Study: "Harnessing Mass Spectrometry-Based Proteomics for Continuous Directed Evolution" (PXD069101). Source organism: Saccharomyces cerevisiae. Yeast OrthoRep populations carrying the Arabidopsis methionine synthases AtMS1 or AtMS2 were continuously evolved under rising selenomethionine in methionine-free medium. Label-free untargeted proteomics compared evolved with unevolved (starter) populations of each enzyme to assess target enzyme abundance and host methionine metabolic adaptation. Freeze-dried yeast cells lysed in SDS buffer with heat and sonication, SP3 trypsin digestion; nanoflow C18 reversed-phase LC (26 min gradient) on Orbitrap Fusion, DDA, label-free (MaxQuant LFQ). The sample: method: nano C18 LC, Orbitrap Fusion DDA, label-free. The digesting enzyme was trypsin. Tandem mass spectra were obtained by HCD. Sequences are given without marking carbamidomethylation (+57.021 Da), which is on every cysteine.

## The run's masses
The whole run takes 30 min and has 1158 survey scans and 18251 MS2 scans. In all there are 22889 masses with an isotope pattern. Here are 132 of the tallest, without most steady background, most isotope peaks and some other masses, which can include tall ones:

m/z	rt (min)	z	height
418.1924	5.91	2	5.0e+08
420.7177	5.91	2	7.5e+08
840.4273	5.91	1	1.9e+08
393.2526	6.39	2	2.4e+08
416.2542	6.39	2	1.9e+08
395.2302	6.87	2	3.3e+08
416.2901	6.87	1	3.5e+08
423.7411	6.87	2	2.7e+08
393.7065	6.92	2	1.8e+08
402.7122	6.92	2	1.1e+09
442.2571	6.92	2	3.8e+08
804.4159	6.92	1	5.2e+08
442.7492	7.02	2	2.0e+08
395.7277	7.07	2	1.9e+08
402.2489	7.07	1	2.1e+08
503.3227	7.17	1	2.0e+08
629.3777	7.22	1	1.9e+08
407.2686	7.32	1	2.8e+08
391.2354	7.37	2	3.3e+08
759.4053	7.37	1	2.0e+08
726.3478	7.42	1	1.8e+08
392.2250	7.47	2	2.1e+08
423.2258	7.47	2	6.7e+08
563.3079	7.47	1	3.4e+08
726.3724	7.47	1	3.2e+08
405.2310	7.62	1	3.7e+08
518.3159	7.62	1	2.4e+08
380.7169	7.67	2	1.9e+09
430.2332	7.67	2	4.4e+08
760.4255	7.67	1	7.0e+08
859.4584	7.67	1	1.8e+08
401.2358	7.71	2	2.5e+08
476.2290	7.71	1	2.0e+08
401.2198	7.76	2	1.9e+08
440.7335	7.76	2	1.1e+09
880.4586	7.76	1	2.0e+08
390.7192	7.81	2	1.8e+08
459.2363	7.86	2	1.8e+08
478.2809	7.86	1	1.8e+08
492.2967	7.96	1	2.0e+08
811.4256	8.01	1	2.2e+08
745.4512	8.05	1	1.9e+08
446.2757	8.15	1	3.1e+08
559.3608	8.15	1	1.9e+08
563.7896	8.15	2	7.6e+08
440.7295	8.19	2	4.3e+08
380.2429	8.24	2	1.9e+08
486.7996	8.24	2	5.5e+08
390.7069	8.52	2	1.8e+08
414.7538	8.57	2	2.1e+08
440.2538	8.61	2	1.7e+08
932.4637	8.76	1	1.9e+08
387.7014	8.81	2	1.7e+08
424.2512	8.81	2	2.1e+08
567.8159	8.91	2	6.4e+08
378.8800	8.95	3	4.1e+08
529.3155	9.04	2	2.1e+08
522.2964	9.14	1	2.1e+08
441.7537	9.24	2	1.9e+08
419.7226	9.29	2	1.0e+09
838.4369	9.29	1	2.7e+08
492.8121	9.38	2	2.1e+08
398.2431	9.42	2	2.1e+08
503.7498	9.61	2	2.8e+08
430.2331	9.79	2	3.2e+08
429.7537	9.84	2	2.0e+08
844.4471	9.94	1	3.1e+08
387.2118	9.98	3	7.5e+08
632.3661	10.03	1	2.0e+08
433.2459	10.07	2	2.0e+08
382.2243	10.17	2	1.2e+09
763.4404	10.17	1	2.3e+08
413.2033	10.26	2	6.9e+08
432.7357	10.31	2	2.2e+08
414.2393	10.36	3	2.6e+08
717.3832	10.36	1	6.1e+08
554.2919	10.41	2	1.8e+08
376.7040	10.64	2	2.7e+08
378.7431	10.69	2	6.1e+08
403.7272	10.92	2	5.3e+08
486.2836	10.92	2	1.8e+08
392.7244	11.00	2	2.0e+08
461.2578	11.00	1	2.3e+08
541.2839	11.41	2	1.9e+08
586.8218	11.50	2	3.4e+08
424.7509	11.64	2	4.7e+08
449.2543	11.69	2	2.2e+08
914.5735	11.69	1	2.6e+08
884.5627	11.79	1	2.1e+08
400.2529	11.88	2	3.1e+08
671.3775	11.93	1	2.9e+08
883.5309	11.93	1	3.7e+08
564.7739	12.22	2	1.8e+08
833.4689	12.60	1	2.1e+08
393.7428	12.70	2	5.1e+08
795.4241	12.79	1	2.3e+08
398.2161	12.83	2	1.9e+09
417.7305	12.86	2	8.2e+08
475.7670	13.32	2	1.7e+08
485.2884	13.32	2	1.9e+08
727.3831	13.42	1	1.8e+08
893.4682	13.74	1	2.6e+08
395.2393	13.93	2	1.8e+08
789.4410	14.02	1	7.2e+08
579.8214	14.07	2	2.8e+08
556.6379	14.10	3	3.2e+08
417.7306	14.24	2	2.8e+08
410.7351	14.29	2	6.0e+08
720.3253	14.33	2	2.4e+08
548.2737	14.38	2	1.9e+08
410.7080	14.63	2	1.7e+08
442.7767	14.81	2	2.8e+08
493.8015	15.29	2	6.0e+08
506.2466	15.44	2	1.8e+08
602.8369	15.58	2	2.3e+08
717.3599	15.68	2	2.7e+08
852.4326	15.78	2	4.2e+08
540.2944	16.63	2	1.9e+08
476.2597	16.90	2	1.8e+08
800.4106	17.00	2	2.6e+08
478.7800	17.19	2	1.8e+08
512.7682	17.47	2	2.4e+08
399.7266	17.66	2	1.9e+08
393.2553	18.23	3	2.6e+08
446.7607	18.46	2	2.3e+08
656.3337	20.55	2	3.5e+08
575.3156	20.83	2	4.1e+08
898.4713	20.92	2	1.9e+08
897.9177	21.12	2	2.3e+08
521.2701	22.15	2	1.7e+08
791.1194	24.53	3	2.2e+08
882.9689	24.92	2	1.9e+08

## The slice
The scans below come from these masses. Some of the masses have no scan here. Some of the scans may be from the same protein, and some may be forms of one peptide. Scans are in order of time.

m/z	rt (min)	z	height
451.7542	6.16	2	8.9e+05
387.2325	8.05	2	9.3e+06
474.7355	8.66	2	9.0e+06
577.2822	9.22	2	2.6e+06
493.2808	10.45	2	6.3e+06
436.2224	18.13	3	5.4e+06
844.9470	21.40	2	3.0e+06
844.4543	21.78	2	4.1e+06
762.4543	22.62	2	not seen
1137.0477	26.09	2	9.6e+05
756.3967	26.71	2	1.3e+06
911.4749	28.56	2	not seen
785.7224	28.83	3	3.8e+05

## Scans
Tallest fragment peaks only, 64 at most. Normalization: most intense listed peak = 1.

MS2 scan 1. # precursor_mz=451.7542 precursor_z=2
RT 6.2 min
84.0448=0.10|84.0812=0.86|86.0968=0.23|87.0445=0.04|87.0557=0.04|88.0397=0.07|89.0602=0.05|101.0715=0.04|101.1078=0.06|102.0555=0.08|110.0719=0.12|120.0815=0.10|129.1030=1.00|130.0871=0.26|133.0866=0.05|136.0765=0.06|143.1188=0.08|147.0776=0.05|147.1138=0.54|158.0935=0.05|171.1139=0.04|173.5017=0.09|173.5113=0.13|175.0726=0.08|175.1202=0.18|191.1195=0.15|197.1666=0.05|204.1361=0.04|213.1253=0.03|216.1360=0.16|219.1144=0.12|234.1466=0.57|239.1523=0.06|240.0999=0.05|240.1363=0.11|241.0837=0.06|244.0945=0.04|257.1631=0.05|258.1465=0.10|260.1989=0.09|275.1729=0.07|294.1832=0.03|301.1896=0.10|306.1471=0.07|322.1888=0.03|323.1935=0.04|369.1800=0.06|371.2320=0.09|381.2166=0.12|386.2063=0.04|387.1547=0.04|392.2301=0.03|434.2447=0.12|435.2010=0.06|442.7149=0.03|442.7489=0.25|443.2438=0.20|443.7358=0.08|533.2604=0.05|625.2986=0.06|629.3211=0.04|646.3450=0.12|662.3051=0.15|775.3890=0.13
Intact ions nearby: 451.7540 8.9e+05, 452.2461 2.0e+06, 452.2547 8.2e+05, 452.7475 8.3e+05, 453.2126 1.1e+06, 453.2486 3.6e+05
Fragment matches: 147.1138 -> y1 +K, 260.1989 -> y2 +L, 646.3450 -> y5 +EQE, 257.1631 -> b2 +QK, 386.2063 -> b3 +E, 129.1030 -> y1-18, 130.0871 -> y1-17, 371.2320 -> y3-18, 629.3211 -> y5-17, 239.1523 -> b2-18, 240.1363 -> b2-17, 369.1800 -> b3-17, 625.2986 -> b5-18, 101.0715 -> a1, 442.7489 -> parent-18^2, 443.2438 -> parent-17^2, 387.1547 -> internal-EQE, 84.0448 -> Imm-E-18, 84.0812 -> Imm-K-17, 86.0968 -> Imm-L/I, 101.1078 -> Imm-K, 102.0555 -> Imm-E
Ranking:
1. QKEQELK, probability 98%

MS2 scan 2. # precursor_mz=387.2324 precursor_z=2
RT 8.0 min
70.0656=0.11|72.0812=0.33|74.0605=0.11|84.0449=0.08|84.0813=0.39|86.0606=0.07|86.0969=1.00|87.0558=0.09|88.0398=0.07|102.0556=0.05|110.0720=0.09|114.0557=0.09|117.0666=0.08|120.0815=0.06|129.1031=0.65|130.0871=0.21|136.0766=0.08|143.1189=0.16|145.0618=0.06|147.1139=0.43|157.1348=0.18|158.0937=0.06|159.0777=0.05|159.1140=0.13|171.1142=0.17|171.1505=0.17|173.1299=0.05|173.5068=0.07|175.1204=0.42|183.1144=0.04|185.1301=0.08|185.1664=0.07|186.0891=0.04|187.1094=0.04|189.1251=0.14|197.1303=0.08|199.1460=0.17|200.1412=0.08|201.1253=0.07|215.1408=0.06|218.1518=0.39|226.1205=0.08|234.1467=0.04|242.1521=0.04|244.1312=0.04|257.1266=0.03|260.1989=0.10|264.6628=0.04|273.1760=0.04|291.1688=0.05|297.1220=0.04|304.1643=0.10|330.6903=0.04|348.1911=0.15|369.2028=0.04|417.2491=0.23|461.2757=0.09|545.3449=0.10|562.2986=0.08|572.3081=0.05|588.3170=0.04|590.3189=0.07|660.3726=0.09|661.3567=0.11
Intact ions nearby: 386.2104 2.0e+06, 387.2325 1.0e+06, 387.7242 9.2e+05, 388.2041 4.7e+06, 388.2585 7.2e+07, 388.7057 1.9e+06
Fragment matches: 147.1139 -> y1 +K, 260.1989 -> y2 +L, 145.0618 -> b2 +SG, 129.1031 -> y1-18, 130.0871 -> y1-17, 117.0666 -> a2, 257.1266 -> internal-NAA, 84.0813 -> Imm-K-17, 86.0969 -> Imm-L/I, 87.0558 -> Imm-N
Ranking:
1. SGNAAILK, probability 50%

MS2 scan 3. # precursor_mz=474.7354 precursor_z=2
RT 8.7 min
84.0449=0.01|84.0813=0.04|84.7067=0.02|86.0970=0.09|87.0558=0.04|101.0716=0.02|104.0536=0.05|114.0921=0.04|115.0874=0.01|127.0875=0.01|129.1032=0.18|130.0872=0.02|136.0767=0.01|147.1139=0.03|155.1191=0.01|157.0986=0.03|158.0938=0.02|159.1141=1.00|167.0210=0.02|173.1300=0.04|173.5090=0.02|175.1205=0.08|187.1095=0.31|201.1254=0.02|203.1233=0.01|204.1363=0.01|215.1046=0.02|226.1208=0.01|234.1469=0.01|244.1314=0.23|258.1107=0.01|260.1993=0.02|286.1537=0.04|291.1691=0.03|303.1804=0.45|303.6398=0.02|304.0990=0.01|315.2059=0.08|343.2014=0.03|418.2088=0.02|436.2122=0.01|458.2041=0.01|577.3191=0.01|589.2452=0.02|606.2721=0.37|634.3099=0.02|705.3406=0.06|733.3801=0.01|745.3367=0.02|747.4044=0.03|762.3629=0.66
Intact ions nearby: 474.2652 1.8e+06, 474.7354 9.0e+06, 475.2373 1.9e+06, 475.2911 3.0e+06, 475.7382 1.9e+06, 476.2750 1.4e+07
Fragment matches: 175.1205 -> y1 +R, 303.1804 -> y2 +Q, 418.2088 -> y3 +D, 606.2721 -> y5 +MG, 303.6398 -> y5^2, 705.3406 -> y6 +V, 762.3629 -> y7 +G, 187.1095 -> b2 +SV, 244.1314 -> b3 +G, 343.2014 -> b4 +V, 158.0938 -> y1-17, 286.1537 -> y2-17, 458.2041 -> y4-17, 589.2452 -> y5-17, 745.3367 -> y7-17, 226.1208 -> b3-18, 159.1141 -> a2, 315.2059 -> a4, 129.1032 -> internal-VG-28, 157.0986 -> internal-VG, 304.0990 -> internal-MGD, 84.0449 -> Imm-Q-17, 101.0716 -> Imm-Q, 104.0536 -> Imm-M
Ranking:
1. SVGVMGDQR, probability 99%

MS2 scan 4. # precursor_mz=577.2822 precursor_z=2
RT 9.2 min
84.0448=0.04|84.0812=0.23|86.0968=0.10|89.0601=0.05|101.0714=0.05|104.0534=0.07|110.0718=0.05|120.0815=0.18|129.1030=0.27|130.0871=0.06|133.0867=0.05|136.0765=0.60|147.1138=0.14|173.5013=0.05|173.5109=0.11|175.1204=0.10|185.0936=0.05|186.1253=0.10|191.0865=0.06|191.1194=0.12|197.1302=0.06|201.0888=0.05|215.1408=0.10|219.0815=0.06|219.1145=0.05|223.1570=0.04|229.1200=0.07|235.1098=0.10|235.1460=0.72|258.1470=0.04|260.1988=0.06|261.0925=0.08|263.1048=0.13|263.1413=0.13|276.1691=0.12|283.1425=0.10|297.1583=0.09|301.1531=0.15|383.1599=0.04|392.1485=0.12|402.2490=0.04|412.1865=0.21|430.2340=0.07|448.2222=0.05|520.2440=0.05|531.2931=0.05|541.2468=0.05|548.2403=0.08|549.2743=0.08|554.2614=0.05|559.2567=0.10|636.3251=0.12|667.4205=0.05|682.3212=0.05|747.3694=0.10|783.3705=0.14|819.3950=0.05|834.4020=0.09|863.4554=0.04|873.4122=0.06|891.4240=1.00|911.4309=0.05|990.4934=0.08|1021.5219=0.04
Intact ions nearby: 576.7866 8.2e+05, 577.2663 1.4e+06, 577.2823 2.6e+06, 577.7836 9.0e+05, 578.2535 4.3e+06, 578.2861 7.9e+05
Fragment matches: 175.1204 -> y1 +R, 402.2490 -> y3 +NI, 531.2931 -> y4 +E, 747.3694 -> y6 +SE, 834.4020 -> y7 +S, 891.4240 -> y8 +G, 990.4934 -> y9 +V, 263.1413 -> b2 +YV, 873.4122 -> y8-18, 235.1460 -> a2, 84.0448 -> Imm-E-18, 86.0968 -> Imm-L/I, 136.0765 -> Imm-Y
Ranking:
1. YVGSSEENIR, probability 99%

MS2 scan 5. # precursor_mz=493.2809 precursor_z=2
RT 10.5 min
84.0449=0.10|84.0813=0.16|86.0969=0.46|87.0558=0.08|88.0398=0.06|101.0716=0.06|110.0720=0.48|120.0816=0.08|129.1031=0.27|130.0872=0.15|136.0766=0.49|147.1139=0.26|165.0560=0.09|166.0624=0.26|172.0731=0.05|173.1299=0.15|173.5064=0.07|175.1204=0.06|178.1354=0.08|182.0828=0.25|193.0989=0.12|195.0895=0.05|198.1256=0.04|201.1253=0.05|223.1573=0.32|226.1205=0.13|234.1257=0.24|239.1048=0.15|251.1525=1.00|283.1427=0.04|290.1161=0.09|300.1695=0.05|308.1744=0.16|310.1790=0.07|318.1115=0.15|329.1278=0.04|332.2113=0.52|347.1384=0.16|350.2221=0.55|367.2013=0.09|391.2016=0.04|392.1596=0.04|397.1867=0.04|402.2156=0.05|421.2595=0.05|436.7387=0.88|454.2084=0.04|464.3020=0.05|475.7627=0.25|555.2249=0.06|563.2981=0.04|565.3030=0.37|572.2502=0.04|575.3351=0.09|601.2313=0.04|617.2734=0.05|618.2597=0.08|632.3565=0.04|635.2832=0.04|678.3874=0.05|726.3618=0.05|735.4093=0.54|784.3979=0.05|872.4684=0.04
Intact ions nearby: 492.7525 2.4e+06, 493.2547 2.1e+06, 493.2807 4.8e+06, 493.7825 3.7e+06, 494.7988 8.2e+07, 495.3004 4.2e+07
Fragment matches: 147.1139 -> y1 +K, 310.1790 -> y2 +Y, 367.2013 -> y3 +G, 565.3030 -> y5 +PT, 678.3874 -> y6 +L, 735.4093 -> y7 +G, 872.4684 -> y8 +H, 436.7387 -> y8^2, 251.1525 -> b2 +LH, 308.1744 -> b3 +G, 421.2595 -> b4 +L, 129.1031 -> y1-18, 130.0872 -> y1-17, 223.1573 -> a2, 195.0895 -> internal-HG, 84.0813 -> Imm-K-17, 86.0969 -> Imm-L/I, 110.0720 -> Imm-H, 136.0766 -> Imm-Y
Ranking:
1. LHGLPTGYK, probability 99%

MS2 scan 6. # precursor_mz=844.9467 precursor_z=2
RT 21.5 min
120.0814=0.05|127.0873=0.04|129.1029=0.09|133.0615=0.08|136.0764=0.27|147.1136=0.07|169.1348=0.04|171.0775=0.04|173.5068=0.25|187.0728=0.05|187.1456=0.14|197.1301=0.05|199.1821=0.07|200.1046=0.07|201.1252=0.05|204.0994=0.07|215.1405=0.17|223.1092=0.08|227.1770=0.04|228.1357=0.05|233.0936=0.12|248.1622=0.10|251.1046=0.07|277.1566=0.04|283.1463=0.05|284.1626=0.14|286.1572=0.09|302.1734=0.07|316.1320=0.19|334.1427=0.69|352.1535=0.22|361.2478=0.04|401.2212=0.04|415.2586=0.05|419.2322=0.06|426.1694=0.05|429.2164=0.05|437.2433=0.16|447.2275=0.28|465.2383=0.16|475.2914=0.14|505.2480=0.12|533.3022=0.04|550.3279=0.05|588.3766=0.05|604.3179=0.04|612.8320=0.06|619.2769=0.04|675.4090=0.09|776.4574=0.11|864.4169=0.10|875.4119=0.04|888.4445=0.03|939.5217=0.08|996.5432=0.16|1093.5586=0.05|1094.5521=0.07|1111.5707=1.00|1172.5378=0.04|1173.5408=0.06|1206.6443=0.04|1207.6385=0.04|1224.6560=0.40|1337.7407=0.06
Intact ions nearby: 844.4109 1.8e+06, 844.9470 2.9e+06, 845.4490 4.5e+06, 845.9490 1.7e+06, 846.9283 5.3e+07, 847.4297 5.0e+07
Fragment matches: 147.1136 -> y1 +K, 248.1622 -> y2 +T, 361.2478 -> y3 +I, 475.2914 -> y4 +N, 588.3766 -> y5 +L, 675.4090 -> y6 +S, 776.4574 -> y7 +T, 939.5217 -> y8 +Y, 996.5432 -> y9 +G, 1111.5707 -> y10 +N[Deamidated], 1224.6560 -> y11 +I, 612.8320 -> y11^2, 1337.7407 -> y12 +L, 251.1046 -> b2 +YS, 352.1535 -> b3 +T, 465.2383 -> b4 +L, 129.1029 -> y1-18, 1093.5586 -> y10-18, 1094.5521 -> y10-17, 1206.6443 -> y11-18, 1207.6385 -> y11-17, 604.3179 -> y11-17^2, 233.0936 -> b2-18, 334.1427 -> b3-18, 447.2275 -> b4-18, 223.1092 -> a2, 437.2433 -> a4, 187.1456 -> internal-TL-28, 197.1301 -> internal-TL-18, 199.1821 -> internal-LI-28, 201.1252 -> internal-SL, 215.1405 -> internal-TL, 227.1770 -> internal-LI, 228.1357 -> internal-LN, 284.1626 -> internal-STL-18, 302.1734 -> internal-STL, 415.2586 -> internal-STLI, 136.0764 -> Imm-Y
Ranking:
1. YSTLIN[Deamidated]GYTSLNITK, probability 99%

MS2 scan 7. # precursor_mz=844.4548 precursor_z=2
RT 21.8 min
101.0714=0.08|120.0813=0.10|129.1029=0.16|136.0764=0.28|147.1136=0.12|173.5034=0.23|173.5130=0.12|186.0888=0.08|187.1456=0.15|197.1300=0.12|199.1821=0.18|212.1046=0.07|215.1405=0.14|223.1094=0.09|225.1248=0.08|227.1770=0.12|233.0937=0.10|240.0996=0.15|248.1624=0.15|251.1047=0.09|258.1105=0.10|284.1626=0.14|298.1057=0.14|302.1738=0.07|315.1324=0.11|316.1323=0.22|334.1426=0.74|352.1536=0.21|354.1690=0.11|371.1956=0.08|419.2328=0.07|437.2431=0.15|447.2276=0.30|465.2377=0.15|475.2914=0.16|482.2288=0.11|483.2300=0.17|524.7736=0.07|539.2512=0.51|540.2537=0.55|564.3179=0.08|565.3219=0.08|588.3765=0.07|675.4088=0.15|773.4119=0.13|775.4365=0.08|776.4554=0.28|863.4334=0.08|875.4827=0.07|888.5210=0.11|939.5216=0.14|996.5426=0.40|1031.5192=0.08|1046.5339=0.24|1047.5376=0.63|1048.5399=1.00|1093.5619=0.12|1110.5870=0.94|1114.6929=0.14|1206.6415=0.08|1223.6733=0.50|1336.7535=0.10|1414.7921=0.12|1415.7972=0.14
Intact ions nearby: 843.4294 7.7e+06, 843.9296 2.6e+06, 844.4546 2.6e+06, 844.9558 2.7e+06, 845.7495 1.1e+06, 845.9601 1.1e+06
Against scan 6, this peptide measures about 0.98 Da lighter. Recurring here: that scan's y1, y2, y4, y5, y6, y7, y8 and y9. Moved by the same mass: that scan's y10 to 1110.5870, y11 to 1223.6733, y12 to 1336.7535.
Fragment matches: 147.1136 -> y1 +K, 248.1624 -> y2 +T, 475.2914 -> y4 +NI, 588.3765 -> y5 +L, 675.4088 -> y6 +S, 776.4554 -> y7 +T, 939.5216 -> y8 +Y, 996.5426 -> y9 +G, 1110.5870 -> y10 +N, 1223.6733 -> y11 +I, 1336.7535 -> y12 +L, 251.1047 -> b2 +YS, 352.1536 -> b3 +T, 465.2377 -> b4 +L, 129.1029 -> y1-18, 1093.5619 -> y10-17, 1206.6415 -> y11-17, 233.0937 -> b2-18, 334.1426 -> b3-18, 447.2276 -> b4-18, 223.1094 -> a2, 437.2431 -> a4, 187.1456 -> internal-TL-28, 197.1300 -> internal-TL-18, 199.1821 -> internal-LI-28, 215.1405 -> internal-TL, 227.1770 -> internal-LI, 284.1626 -> internal-STL-18, 302.1738 -> internal-STL, 136.0764 -> Imm-Y
Ranking:
1. YSTLINGYTSLNITK, probability 99%

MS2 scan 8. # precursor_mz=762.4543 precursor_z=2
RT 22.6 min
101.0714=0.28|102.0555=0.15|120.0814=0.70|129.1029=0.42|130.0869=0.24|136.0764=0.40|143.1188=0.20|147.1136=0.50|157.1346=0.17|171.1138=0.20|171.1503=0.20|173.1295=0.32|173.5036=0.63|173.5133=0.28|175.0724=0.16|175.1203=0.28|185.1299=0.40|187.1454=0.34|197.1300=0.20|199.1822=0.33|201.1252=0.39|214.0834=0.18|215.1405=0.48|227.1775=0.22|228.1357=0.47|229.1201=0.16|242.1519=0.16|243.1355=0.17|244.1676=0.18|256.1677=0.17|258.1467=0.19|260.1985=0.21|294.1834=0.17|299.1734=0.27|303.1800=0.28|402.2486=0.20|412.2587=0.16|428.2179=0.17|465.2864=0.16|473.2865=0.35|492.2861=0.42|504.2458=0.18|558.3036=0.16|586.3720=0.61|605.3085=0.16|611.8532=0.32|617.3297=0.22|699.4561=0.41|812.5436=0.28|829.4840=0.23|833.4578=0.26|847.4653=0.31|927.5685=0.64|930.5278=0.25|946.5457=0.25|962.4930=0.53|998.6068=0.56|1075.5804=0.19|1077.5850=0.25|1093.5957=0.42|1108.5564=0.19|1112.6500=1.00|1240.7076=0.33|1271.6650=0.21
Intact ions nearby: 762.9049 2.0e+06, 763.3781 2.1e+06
Fragment matches: 175.1203 -> y1 +R, 303.1800 -> y3 +GA, 402.2486 -> y4 +V, 473.2865 -> y5 +A, 586.3720 -> y6 +I, 699.4561 -> y7 +I, 812.5436 -> y8 +L, 927.5685 -> y9 +D, 998.6068 -> y10 +A, 1112.6500 -> y11 +N, 1240.7076 -> y12 +Q, 185.1299 -> b2 +LA, 412.2587 -> b4 +VQ, 611.8532 -> y12-18^2, 157.1346 -> a2, 228.1357 -> internal-AVG, 299.1734 -> internal-AVQ, 101.0714 -> Imm-Q
Ranking:
1. LAVQNADLIIAVGAR, probability 99%

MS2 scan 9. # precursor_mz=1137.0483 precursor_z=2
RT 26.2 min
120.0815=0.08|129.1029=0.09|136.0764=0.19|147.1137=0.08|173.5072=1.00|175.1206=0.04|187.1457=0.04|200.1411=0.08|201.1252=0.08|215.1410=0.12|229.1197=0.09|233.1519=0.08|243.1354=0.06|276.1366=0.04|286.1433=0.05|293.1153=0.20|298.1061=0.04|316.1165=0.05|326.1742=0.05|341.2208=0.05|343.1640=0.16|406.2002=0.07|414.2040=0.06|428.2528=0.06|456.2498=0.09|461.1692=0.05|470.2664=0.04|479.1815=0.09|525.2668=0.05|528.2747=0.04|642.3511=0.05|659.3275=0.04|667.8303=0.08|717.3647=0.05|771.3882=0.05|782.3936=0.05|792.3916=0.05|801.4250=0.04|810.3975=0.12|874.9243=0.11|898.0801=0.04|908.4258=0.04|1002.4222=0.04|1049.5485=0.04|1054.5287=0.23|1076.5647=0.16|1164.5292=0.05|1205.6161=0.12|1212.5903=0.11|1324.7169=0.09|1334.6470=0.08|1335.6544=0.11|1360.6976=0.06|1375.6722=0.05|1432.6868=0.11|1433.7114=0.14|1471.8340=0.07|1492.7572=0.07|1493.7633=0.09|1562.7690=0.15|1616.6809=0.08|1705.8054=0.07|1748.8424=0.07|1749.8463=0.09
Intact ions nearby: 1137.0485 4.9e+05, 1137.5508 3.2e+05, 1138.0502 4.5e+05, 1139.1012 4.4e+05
Fragment matches: 233.1519 -> y2 +LT, 525.2668 -> y4 +YE, 528.2747 -> b5, 792.3916 -> b7 +TY, 1076.5647 -> b10 +KGV, 1205.6161 -> b11 +E, 1334.6470 -> b12 +E, 667.8303 -> b12^2, 1433.7114 -> b13 +V, 717.3647 -> b13^2, 1562.7690 -> b14 +E, 810.3975 -> b15^2 +G, 1748.8424 -> b16 +E, 874.9243 -> b16^2, 215.1410 -> y2-18, 659.3275 -> b12-17^2, 286.1433 -> internal-GLD, 298.1061 -> internal-EGE-18, 316.1165 -> internal-EGE, 406.2002 -> internal-YEL, 479.1815 -> internal-EGEY, 136.0764 -> Imm-Y, 1335.6544 -> b12 isotope, 1749.8463 -> b16 isotope
Ranking:
1. LGLDETYKGVEEVEGEYELT, probability 99%

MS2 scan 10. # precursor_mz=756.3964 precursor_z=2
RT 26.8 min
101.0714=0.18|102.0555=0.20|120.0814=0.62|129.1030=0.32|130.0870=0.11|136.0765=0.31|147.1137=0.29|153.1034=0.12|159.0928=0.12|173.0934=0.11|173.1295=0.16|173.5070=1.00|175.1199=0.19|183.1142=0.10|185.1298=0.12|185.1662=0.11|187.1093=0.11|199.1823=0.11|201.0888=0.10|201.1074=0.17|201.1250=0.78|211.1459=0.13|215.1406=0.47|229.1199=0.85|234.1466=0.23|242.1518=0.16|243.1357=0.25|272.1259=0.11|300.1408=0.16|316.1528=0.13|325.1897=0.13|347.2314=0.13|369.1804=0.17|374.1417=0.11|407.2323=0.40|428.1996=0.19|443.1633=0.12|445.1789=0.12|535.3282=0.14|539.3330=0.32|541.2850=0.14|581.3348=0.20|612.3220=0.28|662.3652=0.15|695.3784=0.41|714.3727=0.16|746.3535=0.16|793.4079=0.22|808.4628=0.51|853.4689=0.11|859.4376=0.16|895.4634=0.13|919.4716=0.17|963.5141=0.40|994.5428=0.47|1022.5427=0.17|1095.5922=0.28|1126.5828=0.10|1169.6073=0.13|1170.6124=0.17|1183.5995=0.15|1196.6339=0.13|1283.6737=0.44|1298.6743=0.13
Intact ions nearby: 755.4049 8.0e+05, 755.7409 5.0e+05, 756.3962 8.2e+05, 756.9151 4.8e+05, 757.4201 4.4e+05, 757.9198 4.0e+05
Fragment matches: 147.1137 -> y1 +K, 234.1466 -> y2 +S, 347.2314 -> y3 +L, 581.3348 -> y5 +SF, 695.3784 -> y6 +N, 808.4628 -> y7 +L, 994.5428 -> y8 +W, 1095.5922 -> y9 +T, 1196.6339 -> y10 +T, 1283.6737 -> y11 +S, 229.1199 -> b2 +VE, 316.1528 -> b3 +S, 129.1030 -> y1-18, 130.0870 -> y1-17, 201.1250 -> a2, 102.0555 -> Imm-E, 120.0814 -> Imm-F, 159.0928 -> Imm-W
Ranking:
1. VESTTWLNSFLSK, probability 99%

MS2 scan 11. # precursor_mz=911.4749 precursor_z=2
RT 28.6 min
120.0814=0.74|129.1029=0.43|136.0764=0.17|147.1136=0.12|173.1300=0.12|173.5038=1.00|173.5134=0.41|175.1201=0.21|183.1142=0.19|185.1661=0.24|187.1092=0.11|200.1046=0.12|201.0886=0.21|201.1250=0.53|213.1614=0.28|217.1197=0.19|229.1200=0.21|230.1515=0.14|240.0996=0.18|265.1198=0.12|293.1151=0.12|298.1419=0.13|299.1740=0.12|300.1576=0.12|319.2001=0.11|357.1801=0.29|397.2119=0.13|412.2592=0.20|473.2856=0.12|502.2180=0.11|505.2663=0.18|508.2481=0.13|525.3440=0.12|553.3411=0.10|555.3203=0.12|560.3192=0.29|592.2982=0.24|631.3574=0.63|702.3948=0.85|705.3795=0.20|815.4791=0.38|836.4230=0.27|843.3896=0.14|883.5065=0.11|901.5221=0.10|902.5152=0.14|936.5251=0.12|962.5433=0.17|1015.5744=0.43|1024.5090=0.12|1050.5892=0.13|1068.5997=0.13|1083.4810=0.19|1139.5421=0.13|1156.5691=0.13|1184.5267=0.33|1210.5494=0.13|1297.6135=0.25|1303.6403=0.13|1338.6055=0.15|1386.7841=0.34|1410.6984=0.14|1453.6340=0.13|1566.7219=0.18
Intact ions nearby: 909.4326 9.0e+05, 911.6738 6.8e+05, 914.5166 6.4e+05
Fragment matches: 147.1136 -> y1 +K, 508.2481 -> y4 +TME, 1083.4810 -> y9, 1184.5267 -> y10 +T, 1297.6135 -> y11 +L, 1410.6984 -> y12 +L, 213.1614 -> b2 +IV, 412.2592 -> b4 +AQ, 525.3440 -> b5 +L, 129.1029 -> y1-18, 185.1661 -> a2
Ranking:
1. IVAQLLTSMDELTMEK, probability 90%

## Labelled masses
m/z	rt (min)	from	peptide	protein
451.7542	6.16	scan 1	QKEQELK	DED81
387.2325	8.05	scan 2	SGNAAILK (only a guess)	PRO2, if the peptide is right
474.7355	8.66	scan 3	SVGVMGDQR	GUA1
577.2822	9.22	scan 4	YVGSSEENIR	SEC18
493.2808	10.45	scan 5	LHGLPTGYK	GUA1
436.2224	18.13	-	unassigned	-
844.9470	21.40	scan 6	YSTLIN[Deamidated]GYTSLNITK	ADE12
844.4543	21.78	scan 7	YSTLINGYTSLNITK	ADE12
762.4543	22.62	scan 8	LAVQNADLIIAVGAR	ILV2
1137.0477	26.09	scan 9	LGLDETYKGVEEVEGEYELT	RPL5
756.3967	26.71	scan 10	VESTTWLNSFLSK	TCB3
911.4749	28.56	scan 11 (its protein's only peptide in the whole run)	IVAQLLTSMDELTMEK	RIX7 (rests on one peptide)
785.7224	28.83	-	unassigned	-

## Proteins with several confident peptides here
- Scans 3 and 5: 2 peptides of GMP synthase [glutamine-hydrolyzing] (GUA1, P38625). These scans cover residues 142-150 and 456-464 of its 525 residues.